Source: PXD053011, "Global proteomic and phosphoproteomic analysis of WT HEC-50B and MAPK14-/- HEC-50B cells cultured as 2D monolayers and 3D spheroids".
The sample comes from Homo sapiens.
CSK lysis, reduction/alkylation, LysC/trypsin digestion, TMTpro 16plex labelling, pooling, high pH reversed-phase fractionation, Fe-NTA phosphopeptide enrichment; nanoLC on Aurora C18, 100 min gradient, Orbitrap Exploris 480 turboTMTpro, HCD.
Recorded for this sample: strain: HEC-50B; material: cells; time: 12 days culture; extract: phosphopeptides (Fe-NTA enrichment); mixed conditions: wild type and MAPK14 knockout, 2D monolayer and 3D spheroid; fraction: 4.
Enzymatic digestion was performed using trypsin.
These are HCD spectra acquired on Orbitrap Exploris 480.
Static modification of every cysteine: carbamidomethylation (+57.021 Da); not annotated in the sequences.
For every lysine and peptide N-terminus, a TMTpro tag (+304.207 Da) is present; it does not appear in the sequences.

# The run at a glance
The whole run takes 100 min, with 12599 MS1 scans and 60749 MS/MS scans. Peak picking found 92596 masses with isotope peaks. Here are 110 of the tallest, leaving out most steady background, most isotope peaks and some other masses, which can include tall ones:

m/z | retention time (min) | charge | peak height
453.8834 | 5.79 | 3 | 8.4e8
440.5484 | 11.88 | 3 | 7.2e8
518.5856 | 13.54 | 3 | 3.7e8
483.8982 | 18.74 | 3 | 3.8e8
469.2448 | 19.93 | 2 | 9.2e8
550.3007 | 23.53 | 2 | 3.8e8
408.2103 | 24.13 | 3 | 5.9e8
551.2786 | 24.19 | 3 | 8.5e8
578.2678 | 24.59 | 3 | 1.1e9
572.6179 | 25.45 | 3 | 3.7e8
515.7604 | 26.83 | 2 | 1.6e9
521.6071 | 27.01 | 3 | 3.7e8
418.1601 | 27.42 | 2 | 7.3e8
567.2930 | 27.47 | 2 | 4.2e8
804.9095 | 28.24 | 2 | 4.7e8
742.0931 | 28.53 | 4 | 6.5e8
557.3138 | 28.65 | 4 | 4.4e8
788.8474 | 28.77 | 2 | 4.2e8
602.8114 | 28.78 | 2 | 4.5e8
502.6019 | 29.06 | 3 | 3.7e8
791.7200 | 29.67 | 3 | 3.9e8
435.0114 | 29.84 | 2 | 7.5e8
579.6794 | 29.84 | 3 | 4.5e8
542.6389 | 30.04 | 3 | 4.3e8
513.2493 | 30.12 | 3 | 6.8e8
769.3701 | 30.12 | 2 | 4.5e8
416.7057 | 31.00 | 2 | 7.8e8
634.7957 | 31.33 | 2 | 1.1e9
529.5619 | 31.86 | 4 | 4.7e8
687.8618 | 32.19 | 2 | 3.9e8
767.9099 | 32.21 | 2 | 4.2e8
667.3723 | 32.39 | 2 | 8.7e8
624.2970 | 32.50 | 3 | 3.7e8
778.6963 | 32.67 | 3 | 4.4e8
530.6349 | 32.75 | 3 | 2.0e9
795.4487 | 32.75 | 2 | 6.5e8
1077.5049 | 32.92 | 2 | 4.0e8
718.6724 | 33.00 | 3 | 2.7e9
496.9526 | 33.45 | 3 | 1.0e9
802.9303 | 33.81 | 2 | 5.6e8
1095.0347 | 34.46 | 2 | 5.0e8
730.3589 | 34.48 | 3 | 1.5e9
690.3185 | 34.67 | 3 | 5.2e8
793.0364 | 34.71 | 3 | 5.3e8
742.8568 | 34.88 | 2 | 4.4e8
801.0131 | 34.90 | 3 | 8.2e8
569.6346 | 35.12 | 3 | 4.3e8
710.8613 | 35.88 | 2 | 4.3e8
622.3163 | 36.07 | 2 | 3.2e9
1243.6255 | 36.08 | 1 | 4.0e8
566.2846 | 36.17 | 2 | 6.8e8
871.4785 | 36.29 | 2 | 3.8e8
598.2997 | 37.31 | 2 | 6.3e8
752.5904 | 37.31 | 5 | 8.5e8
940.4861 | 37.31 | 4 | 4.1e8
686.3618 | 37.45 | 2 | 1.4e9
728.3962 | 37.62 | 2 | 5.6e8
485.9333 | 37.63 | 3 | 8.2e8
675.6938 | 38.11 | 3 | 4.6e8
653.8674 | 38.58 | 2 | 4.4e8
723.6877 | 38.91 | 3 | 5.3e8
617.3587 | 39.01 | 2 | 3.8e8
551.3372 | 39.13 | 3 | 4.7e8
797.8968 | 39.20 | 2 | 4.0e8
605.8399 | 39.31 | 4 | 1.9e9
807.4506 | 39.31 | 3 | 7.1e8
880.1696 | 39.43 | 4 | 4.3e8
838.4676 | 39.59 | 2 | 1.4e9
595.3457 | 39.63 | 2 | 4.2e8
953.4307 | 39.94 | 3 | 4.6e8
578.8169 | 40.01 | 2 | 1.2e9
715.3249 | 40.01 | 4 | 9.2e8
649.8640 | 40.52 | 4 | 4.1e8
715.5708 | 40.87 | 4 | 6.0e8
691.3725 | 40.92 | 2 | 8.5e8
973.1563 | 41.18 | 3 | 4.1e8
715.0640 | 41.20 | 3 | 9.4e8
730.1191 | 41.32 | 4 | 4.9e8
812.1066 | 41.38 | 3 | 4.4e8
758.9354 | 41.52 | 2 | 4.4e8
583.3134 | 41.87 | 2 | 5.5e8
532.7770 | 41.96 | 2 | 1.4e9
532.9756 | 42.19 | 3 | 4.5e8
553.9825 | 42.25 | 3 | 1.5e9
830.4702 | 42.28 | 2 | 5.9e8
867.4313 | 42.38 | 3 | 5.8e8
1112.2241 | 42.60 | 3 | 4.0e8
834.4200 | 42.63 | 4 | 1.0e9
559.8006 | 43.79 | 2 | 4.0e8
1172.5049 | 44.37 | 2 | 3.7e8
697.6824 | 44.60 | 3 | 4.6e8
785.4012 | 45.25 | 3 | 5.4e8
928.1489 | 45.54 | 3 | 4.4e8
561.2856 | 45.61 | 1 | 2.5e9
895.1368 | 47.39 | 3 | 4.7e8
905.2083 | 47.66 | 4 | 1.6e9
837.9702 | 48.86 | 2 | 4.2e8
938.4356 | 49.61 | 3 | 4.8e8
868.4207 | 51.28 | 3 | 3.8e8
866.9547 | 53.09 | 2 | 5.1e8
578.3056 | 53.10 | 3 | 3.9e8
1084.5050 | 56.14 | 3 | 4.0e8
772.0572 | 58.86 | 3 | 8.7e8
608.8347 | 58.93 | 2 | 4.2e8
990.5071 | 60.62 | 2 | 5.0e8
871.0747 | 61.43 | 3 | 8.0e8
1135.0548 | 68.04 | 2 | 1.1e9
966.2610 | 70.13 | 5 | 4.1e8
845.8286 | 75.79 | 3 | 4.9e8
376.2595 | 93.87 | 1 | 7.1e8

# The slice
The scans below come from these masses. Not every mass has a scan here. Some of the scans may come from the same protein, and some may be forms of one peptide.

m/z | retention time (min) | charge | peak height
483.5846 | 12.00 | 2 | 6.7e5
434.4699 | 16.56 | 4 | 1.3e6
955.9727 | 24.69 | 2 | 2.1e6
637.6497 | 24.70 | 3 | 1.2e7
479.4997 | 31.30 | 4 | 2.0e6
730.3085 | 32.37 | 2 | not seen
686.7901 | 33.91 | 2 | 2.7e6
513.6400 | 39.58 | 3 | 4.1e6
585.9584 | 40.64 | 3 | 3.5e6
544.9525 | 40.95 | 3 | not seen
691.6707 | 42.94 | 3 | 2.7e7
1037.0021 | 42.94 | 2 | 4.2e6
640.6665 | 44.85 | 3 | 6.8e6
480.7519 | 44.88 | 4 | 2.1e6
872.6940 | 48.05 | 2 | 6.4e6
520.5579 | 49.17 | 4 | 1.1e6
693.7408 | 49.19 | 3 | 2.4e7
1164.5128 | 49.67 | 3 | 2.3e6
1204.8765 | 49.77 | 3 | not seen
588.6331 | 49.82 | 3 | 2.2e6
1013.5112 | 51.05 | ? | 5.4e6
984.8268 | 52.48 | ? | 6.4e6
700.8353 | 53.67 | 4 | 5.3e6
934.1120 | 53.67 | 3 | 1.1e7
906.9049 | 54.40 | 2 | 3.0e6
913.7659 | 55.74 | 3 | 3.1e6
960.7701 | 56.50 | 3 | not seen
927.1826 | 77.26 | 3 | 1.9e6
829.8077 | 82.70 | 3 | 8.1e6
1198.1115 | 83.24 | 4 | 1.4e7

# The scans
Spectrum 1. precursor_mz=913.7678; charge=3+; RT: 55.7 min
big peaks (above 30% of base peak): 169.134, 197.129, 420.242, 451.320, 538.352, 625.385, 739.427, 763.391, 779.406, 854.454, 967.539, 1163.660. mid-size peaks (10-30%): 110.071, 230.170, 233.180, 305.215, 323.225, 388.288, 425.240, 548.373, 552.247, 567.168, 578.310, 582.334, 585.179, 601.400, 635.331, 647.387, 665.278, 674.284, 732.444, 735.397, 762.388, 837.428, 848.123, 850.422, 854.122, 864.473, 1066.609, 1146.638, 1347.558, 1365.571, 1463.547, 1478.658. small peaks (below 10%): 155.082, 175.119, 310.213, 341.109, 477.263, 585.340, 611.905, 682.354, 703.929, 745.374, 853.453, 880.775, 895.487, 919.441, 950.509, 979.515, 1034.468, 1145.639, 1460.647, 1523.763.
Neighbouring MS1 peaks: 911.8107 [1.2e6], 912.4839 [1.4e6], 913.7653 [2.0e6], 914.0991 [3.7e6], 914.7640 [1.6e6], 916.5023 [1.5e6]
Assignments:
451.320  y1
538.352  y2
625.385  y3
739.427  y4
854.454  y5
967.539  y6
1066.609  y7
1163.660  y8
582.334  y8++
420.242  b1
477.263  b2
1463.547  b11
837.428  y5-NH3
950.509  y6-NH3
1145.639  y8-H2O
1146.638  y8-NH3
745.374  b5-H3PO4
919.441  b7-H3PO4
1034.468  b8-H3PO4
1365.571  b11-H3PO4
1478.658  b12-H3PO4
310.213  internal-LPV
425.240  internal-DLPV
305.215  cleaved tag
Candidate: N[Deamidated]GT[Phospho]GQSSDSEDLPVLDNSSK
P(correct): 0.90
Source protein: AT-rich interactive domain-containing protein 4A (ARID4A, P29374)

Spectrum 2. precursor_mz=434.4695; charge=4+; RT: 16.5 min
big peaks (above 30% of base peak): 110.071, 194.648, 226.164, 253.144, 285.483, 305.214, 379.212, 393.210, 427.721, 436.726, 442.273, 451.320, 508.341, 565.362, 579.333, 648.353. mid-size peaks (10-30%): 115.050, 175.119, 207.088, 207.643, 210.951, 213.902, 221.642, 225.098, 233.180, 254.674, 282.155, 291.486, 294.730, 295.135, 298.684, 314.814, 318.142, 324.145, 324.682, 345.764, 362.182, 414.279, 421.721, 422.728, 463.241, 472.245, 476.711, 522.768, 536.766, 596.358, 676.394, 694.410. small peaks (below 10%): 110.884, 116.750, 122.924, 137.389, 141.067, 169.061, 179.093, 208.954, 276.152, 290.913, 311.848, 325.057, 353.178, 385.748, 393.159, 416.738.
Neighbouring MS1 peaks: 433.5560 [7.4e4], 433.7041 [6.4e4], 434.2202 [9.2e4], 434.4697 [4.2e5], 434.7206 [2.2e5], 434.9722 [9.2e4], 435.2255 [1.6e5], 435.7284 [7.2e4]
Assignments:
451.320  y1
226.164  y1++
508.341  y2
254.674  y2++
565.362  y3
694.410  y4
442.273  b1
221.642  b1++
579.333  b2
295.135  b4+++
324.145  b5+++
676.394  y4-H2O
648.353  b3-H3PO4
324.682  b3-H3PO4++
393.210  b4-H3PO4++
436.726  b5-H3PO4++
476.711  b5-H2O++
472.245  b6-H3PO4++
536.766  b7-H3PO4++
414.279  a1
115.050  internal-GG
207.088  internal-HS-H2O
225.098  internal-HS
110.071  immonium H
305.214  cleaved tag
Candidate: HHS[Phospho]HSAEGGK
P(correct): 0.98
Source protein: a variant or close relative of Cyclin-dependent kinase 11B (CDK11B, P21127)

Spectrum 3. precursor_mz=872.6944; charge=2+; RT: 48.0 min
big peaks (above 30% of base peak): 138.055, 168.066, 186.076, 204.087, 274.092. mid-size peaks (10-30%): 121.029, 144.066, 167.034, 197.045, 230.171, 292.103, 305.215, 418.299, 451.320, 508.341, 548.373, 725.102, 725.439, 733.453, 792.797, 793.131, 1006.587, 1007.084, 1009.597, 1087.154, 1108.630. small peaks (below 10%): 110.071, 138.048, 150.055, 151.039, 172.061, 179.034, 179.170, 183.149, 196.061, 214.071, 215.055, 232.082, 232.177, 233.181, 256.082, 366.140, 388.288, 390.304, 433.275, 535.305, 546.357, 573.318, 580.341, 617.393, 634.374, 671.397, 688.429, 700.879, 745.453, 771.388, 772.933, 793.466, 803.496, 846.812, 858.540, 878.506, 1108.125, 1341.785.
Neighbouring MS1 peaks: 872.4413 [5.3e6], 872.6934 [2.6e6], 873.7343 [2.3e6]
Assignments: no ion series assigned
Candidate: no confident match

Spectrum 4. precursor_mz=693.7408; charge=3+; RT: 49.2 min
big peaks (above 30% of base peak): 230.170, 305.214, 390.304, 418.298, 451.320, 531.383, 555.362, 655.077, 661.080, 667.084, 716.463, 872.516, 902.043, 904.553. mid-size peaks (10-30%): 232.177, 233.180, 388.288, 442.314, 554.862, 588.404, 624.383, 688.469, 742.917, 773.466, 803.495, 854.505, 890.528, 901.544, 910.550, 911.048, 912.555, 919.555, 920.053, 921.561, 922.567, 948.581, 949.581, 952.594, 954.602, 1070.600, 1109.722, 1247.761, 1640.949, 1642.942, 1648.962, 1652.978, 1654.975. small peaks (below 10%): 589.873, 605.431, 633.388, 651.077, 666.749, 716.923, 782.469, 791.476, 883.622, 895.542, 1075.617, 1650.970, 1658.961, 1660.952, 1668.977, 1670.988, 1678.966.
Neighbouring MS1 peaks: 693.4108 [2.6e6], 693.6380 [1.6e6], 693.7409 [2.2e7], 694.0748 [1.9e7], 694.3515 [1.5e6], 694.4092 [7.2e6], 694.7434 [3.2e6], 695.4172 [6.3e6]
Assignments:
451.320  y1
883.622  y2
442.314  y2++
1109.722  y4
555.362  y4++
418.298  b1
531.383  b2
588.404  b3
716.463  b4
803.495  b5
589.873  y5-H3PO4++
633.388  y6-H3PO4++
782.469  y9-H3PO4++
872.516  b6-H3PO4
390.304  a1
688.469  a4
661.080  precursor-H3PO4+++
305.214  cleaved tag
Candidate: ILGQSS[Phospho]PEKK
P(correct): 0.99
Source protein: AT-rich interactive domain-containing protein 4A (ARID4A, P29374)

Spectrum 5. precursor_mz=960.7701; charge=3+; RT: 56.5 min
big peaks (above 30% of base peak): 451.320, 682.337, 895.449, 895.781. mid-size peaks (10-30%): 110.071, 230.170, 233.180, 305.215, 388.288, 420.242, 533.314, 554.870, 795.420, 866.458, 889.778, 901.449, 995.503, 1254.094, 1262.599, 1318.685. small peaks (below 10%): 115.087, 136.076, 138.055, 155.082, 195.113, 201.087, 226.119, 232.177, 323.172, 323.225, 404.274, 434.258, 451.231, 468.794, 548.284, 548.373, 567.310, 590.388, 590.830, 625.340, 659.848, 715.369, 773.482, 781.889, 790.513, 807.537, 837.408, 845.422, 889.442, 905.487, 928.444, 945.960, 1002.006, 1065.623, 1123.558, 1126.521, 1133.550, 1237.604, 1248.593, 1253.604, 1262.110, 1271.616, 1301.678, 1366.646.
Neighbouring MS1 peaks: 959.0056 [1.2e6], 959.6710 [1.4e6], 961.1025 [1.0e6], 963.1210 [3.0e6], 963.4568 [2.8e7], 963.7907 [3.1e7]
Assignments:
451.320  y1
807.537  y4
404.274  y4++
468.794  y5++
1065.623  y6
533.314  y6++
590.830  y7++
420.242  b1
567.310  b2
682.337  b3
795.420  b4
866.458  b5
995.503  b6
1123.558  b7
1237.604  b8
1366.646  b9
790.513  y4-NH3
625.340  y8-H3PO4++
305.215  cleaved tag
Candidate: DFDIAEQNES[Phospho]S[Phospho]DEESLRK
P(correct): 0.99
Source protein: DnaJ homolog subfamily C member 1 (DNAJC1, Q96KC8)

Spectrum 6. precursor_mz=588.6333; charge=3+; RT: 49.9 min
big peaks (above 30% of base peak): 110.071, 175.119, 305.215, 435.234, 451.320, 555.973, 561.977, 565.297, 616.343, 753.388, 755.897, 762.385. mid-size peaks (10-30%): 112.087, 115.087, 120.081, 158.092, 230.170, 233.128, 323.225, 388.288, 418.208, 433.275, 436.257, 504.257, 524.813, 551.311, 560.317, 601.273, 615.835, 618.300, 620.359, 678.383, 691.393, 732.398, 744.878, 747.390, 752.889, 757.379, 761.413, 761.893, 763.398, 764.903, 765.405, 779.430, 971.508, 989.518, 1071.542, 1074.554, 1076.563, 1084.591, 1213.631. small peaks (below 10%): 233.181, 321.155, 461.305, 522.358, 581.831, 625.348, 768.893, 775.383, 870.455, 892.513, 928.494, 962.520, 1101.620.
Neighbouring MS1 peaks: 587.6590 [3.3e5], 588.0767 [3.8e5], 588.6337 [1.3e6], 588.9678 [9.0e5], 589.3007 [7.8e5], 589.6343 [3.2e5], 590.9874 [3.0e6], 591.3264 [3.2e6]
Assignments:
175.119  y1
435.234  y3
436.257  b1
565.297  b2
678.383  b3
779.430  b4
892.513  b5
524.813  b6++
581.831  b7++
158.092  y1-NH3
321.155  y2-NH3
418.208  y3-NH3
504.257  y4-H3PO4
618.300  y5-H3PO4
1101.620  y9-H3PO4
551.311  y9-H3PO4++
615.835  y10-H3PO4++
761.413  b4-H2O
616.343  b8-H3PO4++
555.973  precursor-H3PO4+++
112.087  immonium R-NH3
305.215  cleaved tag
Candidate: MEITIRNS[Phospho]PYR
P(correct): 0.99
Source protein: Cyclin-dependent kinase 11B (CDK11B, P21127) (or a close relative)

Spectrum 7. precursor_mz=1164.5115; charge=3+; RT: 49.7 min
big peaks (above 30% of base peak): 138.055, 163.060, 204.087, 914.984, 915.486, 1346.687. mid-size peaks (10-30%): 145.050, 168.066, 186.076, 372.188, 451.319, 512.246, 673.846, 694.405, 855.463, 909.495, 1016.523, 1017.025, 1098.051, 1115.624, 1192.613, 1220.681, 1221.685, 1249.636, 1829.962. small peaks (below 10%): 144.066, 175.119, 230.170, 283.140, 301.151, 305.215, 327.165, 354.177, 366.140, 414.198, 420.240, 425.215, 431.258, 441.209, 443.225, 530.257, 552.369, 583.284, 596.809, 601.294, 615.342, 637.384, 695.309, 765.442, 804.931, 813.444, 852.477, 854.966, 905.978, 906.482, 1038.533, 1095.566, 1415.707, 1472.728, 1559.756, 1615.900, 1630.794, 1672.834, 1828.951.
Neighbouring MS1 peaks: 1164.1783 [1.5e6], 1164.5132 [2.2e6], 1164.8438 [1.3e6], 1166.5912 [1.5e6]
Assignments:
175.119  y1
420.240  b1
372.188  y3-NH3
813.444  y7-NH3
615.342  b3-H2O
138.055  ox HexNAc fragment
144.066  ox HexNAc fragment
168.066  ox HexNAc-2H2O
186.076  ox HexNAc-H2O
204.087  ox HexNAc
366.140  ox HexHexNAc
914.984  Y1++
1016.523  Y2++
1828.951  Y1
305.215  cleaved tag
915.486  Y1++ 13C
1017.025  Y2++ 13C
1829.962  Y1 13C
Candidate: DVN[Glycan:HexNAc2Hex9]YTQIVVDR as its M+1 isotope
P(correct): 0.90
Source protein: Semaphorin-4D (SEMA4D, Q92854)

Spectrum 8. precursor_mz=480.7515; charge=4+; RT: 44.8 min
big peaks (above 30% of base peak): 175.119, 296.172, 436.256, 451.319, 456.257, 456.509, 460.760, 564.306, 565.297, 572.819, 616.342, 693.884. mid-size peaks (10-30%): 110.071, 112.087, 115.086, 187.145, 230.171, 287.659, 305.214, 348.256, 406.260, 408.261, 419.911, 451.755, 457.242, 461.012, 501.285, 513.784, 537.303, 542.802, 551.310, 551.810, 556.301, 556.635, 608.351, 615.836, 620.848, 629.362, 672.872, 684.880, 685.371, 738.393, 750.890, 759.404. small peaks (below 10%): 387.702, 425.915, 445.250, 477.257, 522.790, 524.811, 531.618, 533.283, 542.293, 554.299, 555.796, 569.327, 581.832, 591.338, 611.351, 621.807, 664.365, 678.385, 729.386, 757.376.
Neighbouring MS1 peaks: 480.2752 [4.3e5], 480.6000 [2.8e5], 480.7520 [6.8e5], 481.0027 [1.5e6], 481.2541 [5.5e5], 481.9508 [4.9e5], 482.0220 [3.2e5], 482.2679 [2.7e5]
Compared with scan 6, the neutral mass is about 156.10 Da heavier. The peaks in common include scan 6's b1, b2, b3, b6++, b7++ and y1. Shifted by that mass: scan 6's y3 to 591.338 (y4 here).
Assignments:
175.119  y1
591.338  y4
296.172  y4++
621.807  y9++
436.256  b1
565.297  b2
678.385  b3
524.811  b6++
581.832  b7++
477.257  y3-NH3
287.659  y4-NH3++
387.702  y6-H3PO4++
629.362  y10-H3PO4++
693.884  y11-H3PO4++
616.342  b8-H3PO4++
408.261  a1
537.303  a2
456.257  precursor-H3PO4++++
112.087  immonium R-NH3
305.214  cleaved tag
456.509  precursor-H3PO4++++ 13C
Candidate: MEITIRNS[Phospho]PYRR
P(correct): 0.99
Source protein: Cyclin-dependent kinase 11B (CDK11B, P21127) (or a close relative)

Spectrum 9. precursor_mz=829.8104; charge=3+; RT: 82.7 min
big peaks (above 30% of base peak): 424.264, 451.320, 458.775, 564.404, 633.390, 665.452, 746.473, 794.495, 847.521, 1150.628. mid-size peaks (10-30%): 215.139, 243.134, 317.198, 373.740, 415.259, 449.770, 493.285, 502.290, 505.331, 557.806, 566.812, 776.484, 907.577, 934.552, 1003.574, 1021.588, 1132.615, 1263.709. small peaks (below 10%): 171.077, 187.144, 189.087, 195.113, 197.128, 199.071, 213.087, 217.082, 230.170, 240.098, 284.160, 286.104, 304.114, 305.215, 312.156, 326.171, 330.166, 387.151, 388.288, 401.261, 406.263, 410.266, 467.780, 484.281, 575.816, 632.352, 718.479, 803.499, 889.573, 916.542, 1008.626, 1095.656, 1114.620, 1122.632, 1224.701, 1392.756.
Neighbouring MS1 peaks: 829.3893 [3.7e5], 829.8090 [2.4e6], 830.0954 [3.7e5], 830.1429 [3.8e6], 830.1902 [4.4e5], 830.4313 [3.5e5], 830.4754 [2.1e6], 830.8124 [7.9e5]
Assignments:
451.320  y1
564.404  y2
665.452  y3
794.495  y4
907.577  y5
1008.626  y6
1095.656  y7
1224.701  y8
406.263  b1
505.331  b2
633.390  b3
746.473  b4
847.521  b5
934.552  b6
1021.588  b7
1150.628  b8
1263.709  b9
1392.756  b10
776.484  y4-H2O
889.573  y5-H2O
916.542  b6-H2O
1003.574  b7-H2O
1132.615  b8-H2O
718.479  a4
1122.632  a8
171.077  internal-TS-H2O
187.144  internal-LT-CO
189.087  internal-TS
197.128  internal-LT-H2O
199.071  internal-SE-H2O
215.139  internal-LT
217.082  internal-SE
243.134  internal-EL
286.104  internal-SSE-H2O
304.114  internal-SSE
312.156  internal-SEL-H2O
330.166  internal-SEL
305.215  cleaved tag
Candidate: TVQLTSSELESTLETLK
P(correct): 0.99
Source protein: Leucine-rich PPR motif-containing protein, mitochondrial (LRPPRC, P42704)

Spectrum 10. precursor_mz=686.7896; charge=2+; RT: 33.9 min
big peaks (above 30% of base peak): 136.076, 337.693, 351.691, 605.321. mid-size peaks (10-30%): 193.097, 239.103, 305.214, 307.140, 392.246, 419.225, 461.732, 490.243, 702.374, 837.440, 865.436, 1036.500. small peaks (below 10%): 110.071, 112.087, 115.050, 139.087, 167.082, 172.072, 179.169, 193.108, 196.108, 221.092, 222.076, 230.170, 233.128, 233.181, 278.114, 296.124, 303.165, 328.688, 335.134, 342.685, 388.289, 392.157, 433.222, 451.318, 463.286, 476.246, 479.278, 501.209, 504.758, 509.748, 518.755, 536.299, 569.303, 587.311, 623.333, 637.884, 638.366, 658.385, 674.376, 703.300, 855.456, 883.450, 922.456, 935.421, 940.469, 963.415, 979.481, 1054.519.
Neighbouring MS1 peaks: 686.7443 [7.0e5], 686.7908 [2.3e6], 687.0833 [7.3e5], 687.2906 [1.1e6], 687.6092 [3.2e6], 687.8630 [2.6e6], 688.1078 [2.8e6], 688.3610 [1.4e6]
Assignments:
239.103  y2
296.124  y3
392.246  b1
479.278  b2
536.299  b3
703.300  b4
963.415  b6
221.092  y2-H2O
278.114  y3-H2O
335.134  y4-H2O
605.321  b4-H3PO4
702.374  b5-H3PO4
865.436  b6-H3PO4
922.456  b7-H3PO4
979.481  b8-H3PO4
1036.500  b9-H3PO4
935.421  a6
172.072  internal-GGG
136.076  immonium Y
305.214  cleaved tag
Candidate: SSGS[Phospho]PYGGGYG
P(correct): 0.99
Source protein: Heterogeneous nuclear ribonucleoprotein A3 (HNRNPA3, P51991)

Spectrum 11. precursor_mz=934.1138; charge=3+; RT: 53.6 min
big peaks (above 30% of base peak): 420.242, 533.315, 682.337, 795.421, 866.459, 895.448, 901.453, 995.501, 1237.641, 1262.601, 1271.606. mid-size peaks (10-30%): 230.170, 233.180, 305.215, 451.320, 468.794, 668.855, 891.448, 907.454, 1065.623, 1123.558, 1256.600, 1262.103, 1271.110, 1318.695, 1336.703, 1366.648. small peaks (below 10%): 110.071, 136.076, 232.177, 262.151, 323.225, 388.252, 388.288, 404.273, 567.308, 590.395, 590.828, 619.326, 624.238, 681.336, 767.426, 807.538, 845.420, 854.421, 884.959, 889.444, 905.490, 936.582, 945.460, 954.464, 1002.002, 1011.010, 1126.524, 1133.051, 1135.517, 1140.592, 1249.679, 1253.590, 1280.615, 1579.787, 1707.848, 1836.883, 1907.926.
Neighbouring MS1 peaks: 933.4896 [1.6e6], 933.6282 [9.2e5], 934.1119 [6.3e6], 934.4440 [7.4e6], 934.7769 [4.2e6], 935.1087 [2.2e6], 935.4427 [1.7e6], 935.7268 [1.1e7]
Relative to scan 5, this peptide measures about 79.97 Da lighter. The peaks in common include scan 5's b9, y1, y4, y4++, y5++, y6, y6++ and y7++.
Assignments:
451.320  y1
807.538  y4
404.273  y4++
936.582  y5
468.794  y5++
1065.623  y6
533.315  y6++
590.828  y7++
420.242  b1
567.308  b2
682.337  b3
795.421  b4
866.459  b5
995.501  b6
1123.558  b7
1366.648  b9
590.395  y2-NH3
1249.679  y8-H3PO4
1336.703  y9-H3PO4
668.855  y9-H3PO4++
1579.787  y11-H3PO4
1707.848  y12-H3PO4
854.421  y12-H3PO4++
1836.883  y13-H3PO4
1907.926  y14-H3PO4
954.464  y14-H3PO4++
1011.010  y15-H3PO4++
1126.524  b17-H3PO4++
767.426  a4
901.453  precursor-H3PO4+++
305.215  cleaved tag
Candidate: DFDIAEQNESS[Phospho]DEESLRK
P(correct): 0.85
Other candidates: DFDIAEQNES[Phospho]SDEESLRK (0.15)
Source protein: DnaJ homolog subfamily C member 1 (DNAJC1, Q96KC8)

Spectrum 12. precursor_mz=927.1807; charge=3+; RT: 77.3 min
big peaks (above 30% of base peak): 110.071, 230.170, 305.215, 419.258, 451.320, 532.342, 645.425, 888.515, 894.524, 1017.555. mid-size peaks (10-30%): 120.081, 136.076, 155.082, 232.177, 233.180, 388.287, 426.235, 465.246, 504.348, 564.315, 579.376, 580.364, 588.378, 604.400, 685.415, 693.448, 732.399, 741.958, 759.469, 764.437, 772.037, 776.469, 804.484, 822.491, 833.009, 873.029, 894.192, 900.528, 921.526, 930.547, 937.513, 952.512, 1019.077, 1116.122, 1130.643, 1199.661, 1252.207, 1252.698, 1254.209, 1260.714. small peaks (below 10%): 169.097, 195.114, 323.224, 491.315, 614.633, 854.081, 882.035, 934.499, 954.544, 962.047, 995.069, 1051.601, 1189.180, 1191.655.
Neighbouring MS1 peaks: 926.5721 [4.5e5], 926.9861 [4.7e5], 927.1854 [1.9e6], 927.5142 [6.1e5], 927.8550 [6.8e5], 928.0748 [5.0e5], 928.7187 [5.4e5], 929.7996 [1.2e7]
Assignments:
451.320  y1
580.364  y2
693.448  y3
822.491  y4
937.513  y5
685.415  y6++
741.958  y7++
419.258  b1
532.342  b2
645.425  b3
759.469  b4
888.515  b5
1017.555  b6
1130.643  b7
804.484  y4-H2O
776.469  y8-H3PO4++
833.009  y9-H3PO4++
962.047  y11-H3PO4++
1019.077  y12-H3PO4++
1199.661  b8-H3PO4
873.029  b10-H3PO4++
930.547  b11-H3PO4++
995.069  b12-H3PO4++
1051.601  b13-H3PO4++
1116.122  b14-H3PO4++
504.348  a2
894.524  precursor-H3PO4+++
305.215  cleaved tag
Candidate: NLINEELS[Phospho]LKDELEK
P(correct): 0.99
Source protein: AT-rich interactive domain-containing protein 4A (ARID4A, P29374)

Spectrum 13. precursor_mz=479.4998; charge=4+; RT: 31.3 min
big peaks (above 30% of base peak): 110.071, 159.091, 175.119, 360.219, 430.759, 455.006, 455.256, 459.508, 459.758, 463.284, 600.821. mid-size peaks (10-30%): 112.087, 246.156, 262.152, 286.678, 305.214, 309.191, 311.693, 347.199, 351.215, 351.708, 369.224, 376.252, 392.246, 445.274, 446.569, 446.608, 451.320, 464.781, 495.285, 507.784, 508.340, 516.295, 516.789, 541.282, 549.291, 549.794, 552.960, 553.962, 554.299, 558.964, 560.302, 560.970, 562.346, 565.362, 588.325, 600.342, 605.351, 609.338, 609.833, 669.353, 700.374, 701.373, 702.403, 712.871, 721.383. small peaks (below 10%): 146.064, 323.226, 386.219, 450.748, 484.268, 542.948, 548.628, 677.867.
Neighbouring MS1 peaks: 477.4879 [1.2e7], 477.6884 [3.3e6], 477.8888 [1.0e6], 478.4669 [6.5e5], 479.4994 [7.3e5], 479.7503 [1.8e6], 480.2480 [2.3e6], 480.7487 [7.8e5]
Assignments:
175.119  y1
369.224  y3
311.693  y5++
360.219  y6++
376.252  b1
463.284  b2
600.342  b3
351.215  y3-H2O
605.351  y5-NH3
702.403  y6-NH3
351.708  y6-NH3++
516.295  y9-H3PO4++
609.338  y10-H3PO4++
677.867  y11-H3PO4++
721.383  y12-H3PO4++
445.274  b2-H2O
549.794  b7-H3PO4++
455.006  precursor-H3PO4++++
110.071  immonium H
112.087  immonium R-NH3
159.091  immonium W
305.214  cleaved tag
455.256  precursor-H3PO4++++ 13C
Candidate: ASHWSRS[Phospho]PPRPPR
P(correct): 0.90
Other candidates: ASHWS[Phospho]RSPPRPPR (0.05)
Source protein: Cyclin-dependent kinase 11B (CDK11B, P21127) (or a close relative)

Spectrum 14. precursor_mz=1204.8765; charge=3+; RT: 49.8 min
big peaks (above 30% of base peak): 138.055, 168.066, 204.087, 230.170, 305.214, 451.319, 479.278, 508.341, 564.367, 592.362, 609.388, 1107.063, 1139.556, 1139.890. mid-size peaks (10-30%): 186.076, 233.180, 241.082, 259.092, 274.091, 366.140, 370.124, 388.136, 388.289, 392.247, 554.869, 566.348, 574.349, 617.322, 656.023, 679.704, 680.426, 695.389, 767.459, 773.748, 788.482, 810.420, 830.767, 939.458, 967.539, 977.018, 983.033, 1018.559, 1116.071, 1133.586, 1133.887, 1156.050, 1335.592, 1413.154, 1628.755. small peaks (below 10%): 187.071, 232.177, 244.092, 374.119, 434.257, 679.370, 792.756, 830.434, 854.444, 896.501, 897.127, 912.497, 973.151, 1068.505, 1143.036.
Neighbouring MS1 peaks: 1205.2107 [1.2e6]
Assignments:
451.319  y1
566.348  y2
695.389  y3
810.420  y4
939.458  y5
1068.505  y6
392.247  b1
479.278  b2
592.362  b3
788.482  b5
912.497  b11++
977.018  b12++
574.349  b3-H2O
564.367  a3
370.124  internal-EEE-H2O
374.119  internal-EDE
388.136  internal-EEE
305.214  cleaved tag
Candidate: SSLPVTEDEKEEES[Phospho]S[Phospho]EEEDEDK
P(correct): 0.99
Source protein: AT-rich interactive domain-containing protein 4A (ARID4A, P29374)

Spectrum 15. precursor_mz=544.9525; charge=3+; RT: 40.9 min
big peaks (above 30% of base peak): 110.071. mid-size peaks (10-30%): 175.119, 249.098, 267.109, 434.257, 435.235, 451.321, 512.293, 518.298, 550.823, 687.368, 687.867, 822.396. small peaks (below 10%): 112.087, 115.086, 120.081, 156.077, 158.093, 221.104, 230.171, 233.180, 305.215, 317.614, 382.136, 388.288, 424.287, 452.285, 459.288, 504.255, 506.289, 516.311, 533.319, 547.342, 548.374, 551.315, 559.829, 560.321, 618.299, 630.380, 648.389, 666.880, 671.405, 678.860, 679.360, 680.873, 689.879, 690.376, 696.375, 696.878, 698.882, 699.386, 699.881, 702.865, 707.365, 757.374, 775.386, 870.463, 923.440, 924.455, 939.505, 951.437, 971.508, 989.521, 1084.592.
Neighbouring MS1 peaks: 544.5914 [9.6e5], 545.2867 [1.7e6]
Compared with scan 6, this peptide measures about 131.04 Da lighter. Shared peaks include that scan's y1 and y3. Shifted by that mass, divided by the ion's charge: that scan's b2 to 434.257 (b1 here), b3 to 547.342 (b2 here), b4 to 648.389 (b3 here), b6++ to 459.288 (b5++ here), b7++ to 516.311 (b6++ here).
Assignments:
175.119  y1
435.235  y3
434.257  b1
547.342  b2
648.389  b3
459.288  b5++
516.311  b6++
158.093  y1-NH3
504.255  y4-H3PO4
618.299  y5-H3PO4
551.315  y9-H3PO4++
630.380  b3-H2O
550.823  b7-H3PO4++
512.293  precursor-H3PO4+++
112.087  immonium R-NH3
305.215  cleaved tag
Candidate: EITIRNS[Phospho]PYR
P(correct): 0.99
Source protein: Cyclin-dependent kinase 11B (CDK11B, P21127) (or a close relative)

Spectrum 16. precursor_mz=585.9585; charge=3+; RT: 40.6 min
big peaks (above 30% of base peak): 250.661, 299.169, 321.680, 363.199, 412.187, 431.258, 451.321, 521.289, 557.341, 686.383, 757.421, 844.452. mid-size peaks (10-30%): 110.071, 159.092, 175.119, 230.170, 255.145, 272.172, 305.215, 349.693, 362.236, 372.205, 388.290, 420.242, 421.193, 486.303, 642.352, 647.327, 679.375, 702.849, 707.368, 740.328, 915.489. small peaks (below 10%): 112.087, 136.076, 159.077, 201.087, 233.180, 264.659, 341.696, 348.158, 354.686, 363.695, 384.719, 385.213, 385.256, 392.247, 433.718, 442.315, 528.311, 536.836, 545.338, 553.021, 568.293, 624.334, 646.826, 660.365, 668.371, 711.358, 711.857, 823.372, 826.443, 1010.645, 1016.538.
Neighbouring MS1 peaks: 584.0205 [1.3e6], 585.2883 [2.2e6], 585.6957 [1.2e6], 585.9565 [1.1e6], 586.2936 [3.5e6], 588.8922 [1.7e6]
Assignments:
175.119  y1
272.172  y2
385.256  y3
486.303  y4
557.341  y5
686.383  y6
757.421  y7
844.452  y8
915.489  y9
1016.538  y10
362.236  b1
740.328  b4
255.145  y2-NH3
668.371  y6-H2O
826.443  y8-H2O
431.258  b2-H3PO4
528.311  b3-H3PO4
642.352  b4-H3PO4
823.372  b5-H2O
112.087  immonium R-NH3
305.215  cleaved tag
Candidate: GS[Phospho]PNTASAEATLPR
P(correct): 0.99
Source protein: Integrator complex assembly factor BRAT1 (BRAT1, Q6PJG6)

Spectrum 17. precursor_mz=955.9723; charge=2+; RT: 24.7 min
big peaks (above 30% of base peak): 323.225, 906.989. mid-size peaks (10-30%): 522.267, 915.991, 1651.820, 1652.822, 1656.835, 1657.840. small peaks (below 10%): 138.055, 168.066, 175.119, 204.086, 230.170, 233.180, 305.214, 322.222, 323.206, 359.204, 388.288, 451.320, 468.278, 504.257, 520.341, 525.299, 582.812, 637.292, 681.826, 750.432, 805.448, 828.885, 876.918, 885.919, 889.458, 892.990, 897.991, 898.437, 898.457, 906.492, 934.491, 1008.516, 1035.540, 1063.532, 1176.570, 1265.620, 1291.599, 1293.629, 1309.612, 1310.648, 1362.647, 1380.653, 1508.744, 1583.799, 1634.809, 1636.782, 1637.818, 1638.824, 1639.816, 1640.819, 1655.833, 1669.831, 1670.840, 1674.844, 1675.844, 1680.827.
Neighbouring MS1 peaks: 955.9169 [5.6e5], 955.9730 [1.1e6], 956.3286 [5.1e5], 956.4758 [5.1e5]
Assignments:
451.320  y1
805.448  b4
934.491  b5
1063.532  b6
1293.629  b8
520.341  y2-H3PO4
750.432  y4-H3PO4
1008.516  y6-H3PO4
582.812  y7-H3PO4++
1362.647  b9-H3PO4
681.826  b9-H3PO4++
906.492  a5
1035.540  a6
906.989  precursor-H3PO4++
305.214  cleaved tag
Candidate: SQEREETES[Phospho]K
P(correct): 0.95
Source protein: AT-rich interactive domain-containing protein 4A (ARID4A, P29374)

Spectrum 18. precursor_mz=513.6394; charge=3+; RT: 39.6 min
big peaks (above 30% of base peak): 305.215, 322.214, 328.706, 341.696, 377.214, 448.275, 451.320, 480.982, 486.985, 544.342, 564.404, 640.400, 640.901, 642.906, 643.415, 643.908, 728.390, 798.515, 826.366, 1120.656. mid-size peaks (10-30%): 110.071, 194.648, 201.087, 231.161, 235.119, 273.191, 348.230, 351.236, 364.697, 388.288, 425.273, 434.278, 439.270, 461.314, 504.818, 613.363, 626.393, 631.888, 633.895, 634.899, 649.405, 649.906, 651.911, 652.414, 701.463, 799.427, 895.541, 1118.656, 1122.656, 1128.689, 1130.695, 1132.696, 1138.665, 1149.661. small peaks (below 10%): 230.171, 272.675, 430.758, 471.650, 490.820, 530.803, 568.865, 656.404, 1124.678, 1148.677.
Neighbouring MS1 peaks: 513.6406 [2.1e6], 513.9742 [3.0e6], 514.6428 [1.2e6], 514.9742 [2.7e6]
Assignments:
451.320  y1
564.404  y2
701.463  y3
351.236  y3++
798.515  y4
461.314  b1
231.161  b1++
530.803  y6-H2O++
643.415  b3-H3PO4
322.214  b3-H3PO4++
439.270  b5-H3PO4++
480.982  precursor-H3PO4+++
110.071  immonium H
305.215  cleaved tag
Candidate: RIS[Phospho]PHIK
P(correct): 0.99
Source protein: AT-rich interactive domain-containing protein 4A (ARID4A, P29374)

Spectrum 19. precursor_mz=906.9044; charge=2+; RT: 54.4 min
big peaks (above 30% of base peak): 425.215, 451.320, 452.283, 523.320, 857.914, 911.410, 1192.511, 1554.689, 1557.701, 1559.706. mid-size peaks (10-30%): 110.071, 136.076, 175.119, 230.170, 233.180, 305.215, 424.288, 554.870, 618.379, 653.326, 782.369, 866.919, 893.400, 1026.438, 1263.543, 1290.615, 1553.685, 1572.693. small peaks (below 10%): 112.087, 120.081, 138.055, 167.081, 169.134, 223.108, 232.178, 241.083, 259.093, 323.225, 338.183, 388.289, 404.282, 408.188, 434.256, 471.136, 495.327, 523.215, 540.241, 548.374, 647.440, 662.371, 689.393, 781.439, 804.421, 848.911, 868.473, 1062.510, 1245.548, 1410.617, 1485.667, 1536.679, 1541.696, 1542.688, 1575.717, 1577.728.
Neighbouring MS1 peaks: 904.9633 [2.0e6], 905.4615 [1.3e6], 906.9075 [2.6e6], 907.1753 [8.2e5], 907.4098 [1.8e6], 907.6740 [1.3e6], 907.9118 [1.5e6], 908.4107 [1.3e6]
Assignments:
175.119  y1
338.183  y2
425.215  y3
540.241  y4
653.326  y5
782.369  y6
911.410  y7
1026.438  y8
452.283  b1
523.320  b2
408.188  y3-NH3
523.215  y4-NH3
893.400  y7-H2O
1192.511  y10-H3PO4
1263.543  y11-H3PO4
689.393  b4-H3PO4
804.421  b5-H3PO4
1062.510  b7-H3PO4
1290.615  b9-H3PO4
424.288  a1
495.327  a2
857.914  precursor-H3PO4++
241.083  internal-EE-H2O
259.093  internal-EE
112.087  immonium R-NH3
120.081  immonium F
136.076  immonium Y
305.215  cleaved tag
Candidate: FAPS[Phospho]DEELDSYR
P(correct): 0.99
Source protein: Sperm-associated antigen 7 (SPAG7, O75391)

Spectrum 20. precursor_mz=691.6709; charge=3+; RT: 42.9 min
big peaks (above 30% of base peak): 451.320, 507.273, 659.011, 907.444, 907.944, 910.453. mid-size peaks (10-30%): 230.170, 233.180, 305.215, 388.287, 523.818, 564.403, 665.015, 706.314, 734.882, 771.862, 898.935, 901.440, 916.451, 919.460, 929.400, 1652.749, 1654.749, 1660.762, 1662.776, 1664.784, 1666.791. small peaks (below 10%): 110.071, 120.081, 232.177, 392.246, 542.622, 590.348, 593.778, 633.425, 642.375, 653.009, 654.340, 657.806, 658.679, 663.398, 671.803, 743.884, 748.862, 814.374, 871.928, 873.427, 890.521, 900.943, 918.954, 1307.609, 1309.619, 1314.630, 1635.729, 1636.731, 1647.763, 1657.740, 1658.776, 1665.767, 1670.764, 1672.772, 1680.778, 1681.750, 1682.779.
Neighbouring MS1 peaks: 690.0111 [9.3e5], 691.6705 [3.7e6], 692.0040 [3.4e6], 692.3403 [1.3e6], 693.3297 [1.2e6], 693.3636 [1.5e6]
Assignments:
451.320  y1
564.403  y2
1681.750  y10
392.246  b1
507.273  b2
654.340  b3
814.374  b4
929.400  b5
671.803  b8++
633.425  y3-H3PO4
890.521  y5-H3PO4
523.818  y6-H3PO4++
734.882  y9-H3PO4++
706.314  b9-H3PO4++
659.011  precursor-H3PO4+++
120.081  immonium F
305.215  cleaved tag
Candidate: SDFCDREQS[Phospho]LK
P(correct): 0.99
Source protein: Semaphorin-4D (SEMA4D, Q92854)

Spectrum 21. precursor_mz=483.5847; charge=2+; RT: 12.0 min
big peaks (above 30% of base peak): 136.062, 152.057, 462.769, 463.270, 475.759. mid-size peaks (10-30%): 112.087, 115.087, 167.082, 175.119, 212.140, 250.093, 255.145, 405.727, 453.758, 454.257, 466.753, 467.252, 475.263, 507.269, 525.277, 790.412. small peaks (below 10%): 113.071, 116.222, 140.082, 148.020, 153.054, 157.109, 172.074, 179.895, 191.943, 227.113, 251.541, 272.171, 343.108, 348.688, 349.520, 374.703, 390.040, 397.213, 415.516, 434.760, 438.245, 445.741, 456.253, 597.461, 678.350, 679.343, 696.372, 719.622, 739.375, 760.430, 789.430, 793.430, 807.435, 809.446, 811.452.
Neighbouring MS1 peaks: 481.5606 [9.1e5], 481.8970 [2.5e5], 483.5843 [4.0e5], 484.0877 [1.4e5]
Assignments: no ion series assigned
Candidate: no peptide assigned

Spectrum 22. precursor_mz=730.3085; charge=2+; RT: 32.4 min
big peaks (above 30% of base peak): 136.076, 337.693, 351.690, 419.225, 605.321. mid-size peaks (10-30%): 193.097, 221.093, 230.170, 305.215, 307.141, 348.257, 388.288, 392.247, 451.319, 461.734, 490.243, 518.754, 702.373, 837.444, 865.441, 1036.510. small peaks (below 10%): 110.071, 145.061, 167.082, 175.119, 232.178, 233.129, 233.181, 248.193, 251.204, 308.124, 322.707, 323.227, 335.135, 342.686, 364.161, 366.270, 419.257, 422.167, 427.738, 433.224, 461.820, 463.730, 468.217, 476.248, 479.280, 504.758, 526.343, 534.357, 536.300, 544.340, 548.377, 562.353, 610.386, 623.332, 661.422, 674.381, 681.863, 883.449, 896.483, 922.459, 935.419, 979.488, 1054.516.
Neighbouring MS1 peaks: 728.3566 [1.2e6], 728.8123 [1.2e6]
Relative to scan 10, the neutral mass is about 87.04 Da heavier. Recurring here: scan 10's b1, b2 and b3.
Assignments:
392.247  b1
479.280  b2
536.300  b3
145.061  y2-H2O
308.124  y3-H2O
422.167  y5-H2O
605.321  b4-H3PO4
702.373  b5-H3PO4
865.441  b6-H3PO4
922.459  b7-H3PO4
979.488  b8-H3PO4
1036.510  b9-H3PO4
335.135  internal-YGGG
136.076  immonium Y
305.215  cleaved tag
Candidate: SSGS[Phospho]PYGGGYGS
P(correct): 0.99
Source protein: Heterogeneous nuclear ribonucleoprotein A3 (HNRNPA3, P51991)

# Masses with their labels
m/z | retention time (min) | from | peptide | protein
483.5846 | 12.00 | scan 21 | no label | -
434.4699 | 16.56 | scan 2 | HHS[Phospho]HSAEGGK | a variant or close relative of CDK11B
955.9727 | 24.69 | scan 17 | SQEREETES[Phospho]K | ARID4A
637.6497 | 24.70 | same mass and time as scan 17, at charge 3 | SQEREETES[Phospho]K | ARID4A
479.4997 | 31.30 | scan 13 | ASHWSRS[Phospho]PPRPPR (site uncertain) | CDK11B (or a close relative)
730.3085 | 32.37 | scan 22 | SSGS[Phospho]PYGGGYGS | HNRNPA3
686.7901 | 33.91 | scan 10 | SSGS[Phospho]PYGGGYG | HNRNPA3
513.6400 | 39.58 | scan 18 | RIS[Phospho]PHIK | ARID4A
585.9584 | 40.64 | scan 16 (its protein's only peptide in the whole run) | GS[Phospho]PNTASAEATLPR | BRAT1 (rests on one peptide)
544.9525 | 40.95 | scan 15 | EITIRNS[Phospho]PYR | CDK11B (or a close relative)
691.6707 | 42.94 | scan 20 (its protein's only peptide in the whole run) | SDFCDREQS[Phospho]LK | SEMA4D (rests on one peptide)
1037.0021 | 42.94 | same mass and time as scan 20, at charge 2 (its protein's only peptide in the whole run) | SDFCDREQS[Phospho]LK | SEMA4D (rests on one peptide)
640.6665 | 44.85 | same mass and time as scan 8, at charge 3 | MEITIRNS[Phospho]PYRR | CDK11B (or a close relative)
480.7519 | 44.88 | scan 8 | MEITIRNS[Phospho]PYRR | CDK11B (or a close relative)
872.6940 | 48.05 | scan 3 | no label | -
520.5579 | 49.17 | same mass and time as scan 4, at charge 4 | ILGQSS[Phospho]PEKK | ARID4A
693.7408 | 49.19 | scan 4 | ILGQSS[Phospho]PEKK | ARID4A
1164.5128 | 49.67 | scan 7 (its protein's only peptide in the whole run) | DVN[Glycan:HexNAc2Hex9]YTQIVVDR as its M+1 isotope | SEMA4D (rests on one peptide)
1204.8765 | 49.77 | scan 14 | SSLPVTEDEKEEES[Phospho]S[Phospho]EEEDEDK | ARID4A
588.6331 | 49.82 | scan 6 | MEITIRNS[Phospho]PYR | CDK11B (or a close relative)
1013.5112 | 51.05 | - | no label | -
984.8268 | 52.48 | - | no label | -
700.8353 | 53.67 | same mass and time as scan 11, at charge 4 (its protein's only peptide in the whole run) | DFDIAEQNESS[Phospho]DEESLRK (site uncertain) | DNAJC1 (rests on one peptide)
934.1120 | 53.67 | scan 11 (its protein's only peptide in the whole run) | DFDIAEQNESS[Phospho]DEESLRK (site uncertain) | DNAJC1 (rests on one peptide)
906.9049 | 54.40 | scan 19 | FAPS[Phospho]DEELDSYR | SPAG7
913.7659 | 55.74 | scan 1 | N[Deamidated]GT[Phospho]GQSSDSEDLPVLDNSSK | ARID4A
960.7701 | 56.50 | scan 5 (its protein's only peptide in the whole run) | DFDIAEQNES[Phospho]S[Phospho]DEESLRK | DNAJC1 (rests on one peptide)
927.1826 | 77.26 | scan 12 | NLINEELS[Phospho]LKDELEK | ARID4A
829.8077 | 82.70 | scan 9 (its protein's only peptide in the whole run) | TVQLTSSELESTLETLK | LRPPRC (rests on one peptide)
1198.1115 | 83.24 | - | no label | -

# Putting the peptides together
- Scans 1, 4, 12, 14, 17 and 18: 6 peptides of AT-rich interactive domain-containing protein 4A (ARID4A, P29374). These scans cover residues 146-167, 549-558, 709-723, 859-868, 1103-1122 and 1143-1149 of its 1257 residues.
- Scans 2, 6, 8, 13 and 15: 5 peptides of Cyclin-dependent kinase 11B (CDK11B, P21127) or of its close relatives.
- Scans 7 and 20: 2 peptides of Semaphorin-4D (SEMA4D, Q92854). These scans cover residues 417-427 and 780-790 of its 862 residues.
- Scans 10 and 22: 2 peptides of Heterogeneous nuclear ribonucleoprotein A3 (HNRNPA3, P51991). These scans cover residues 355-366 of its 378 residues.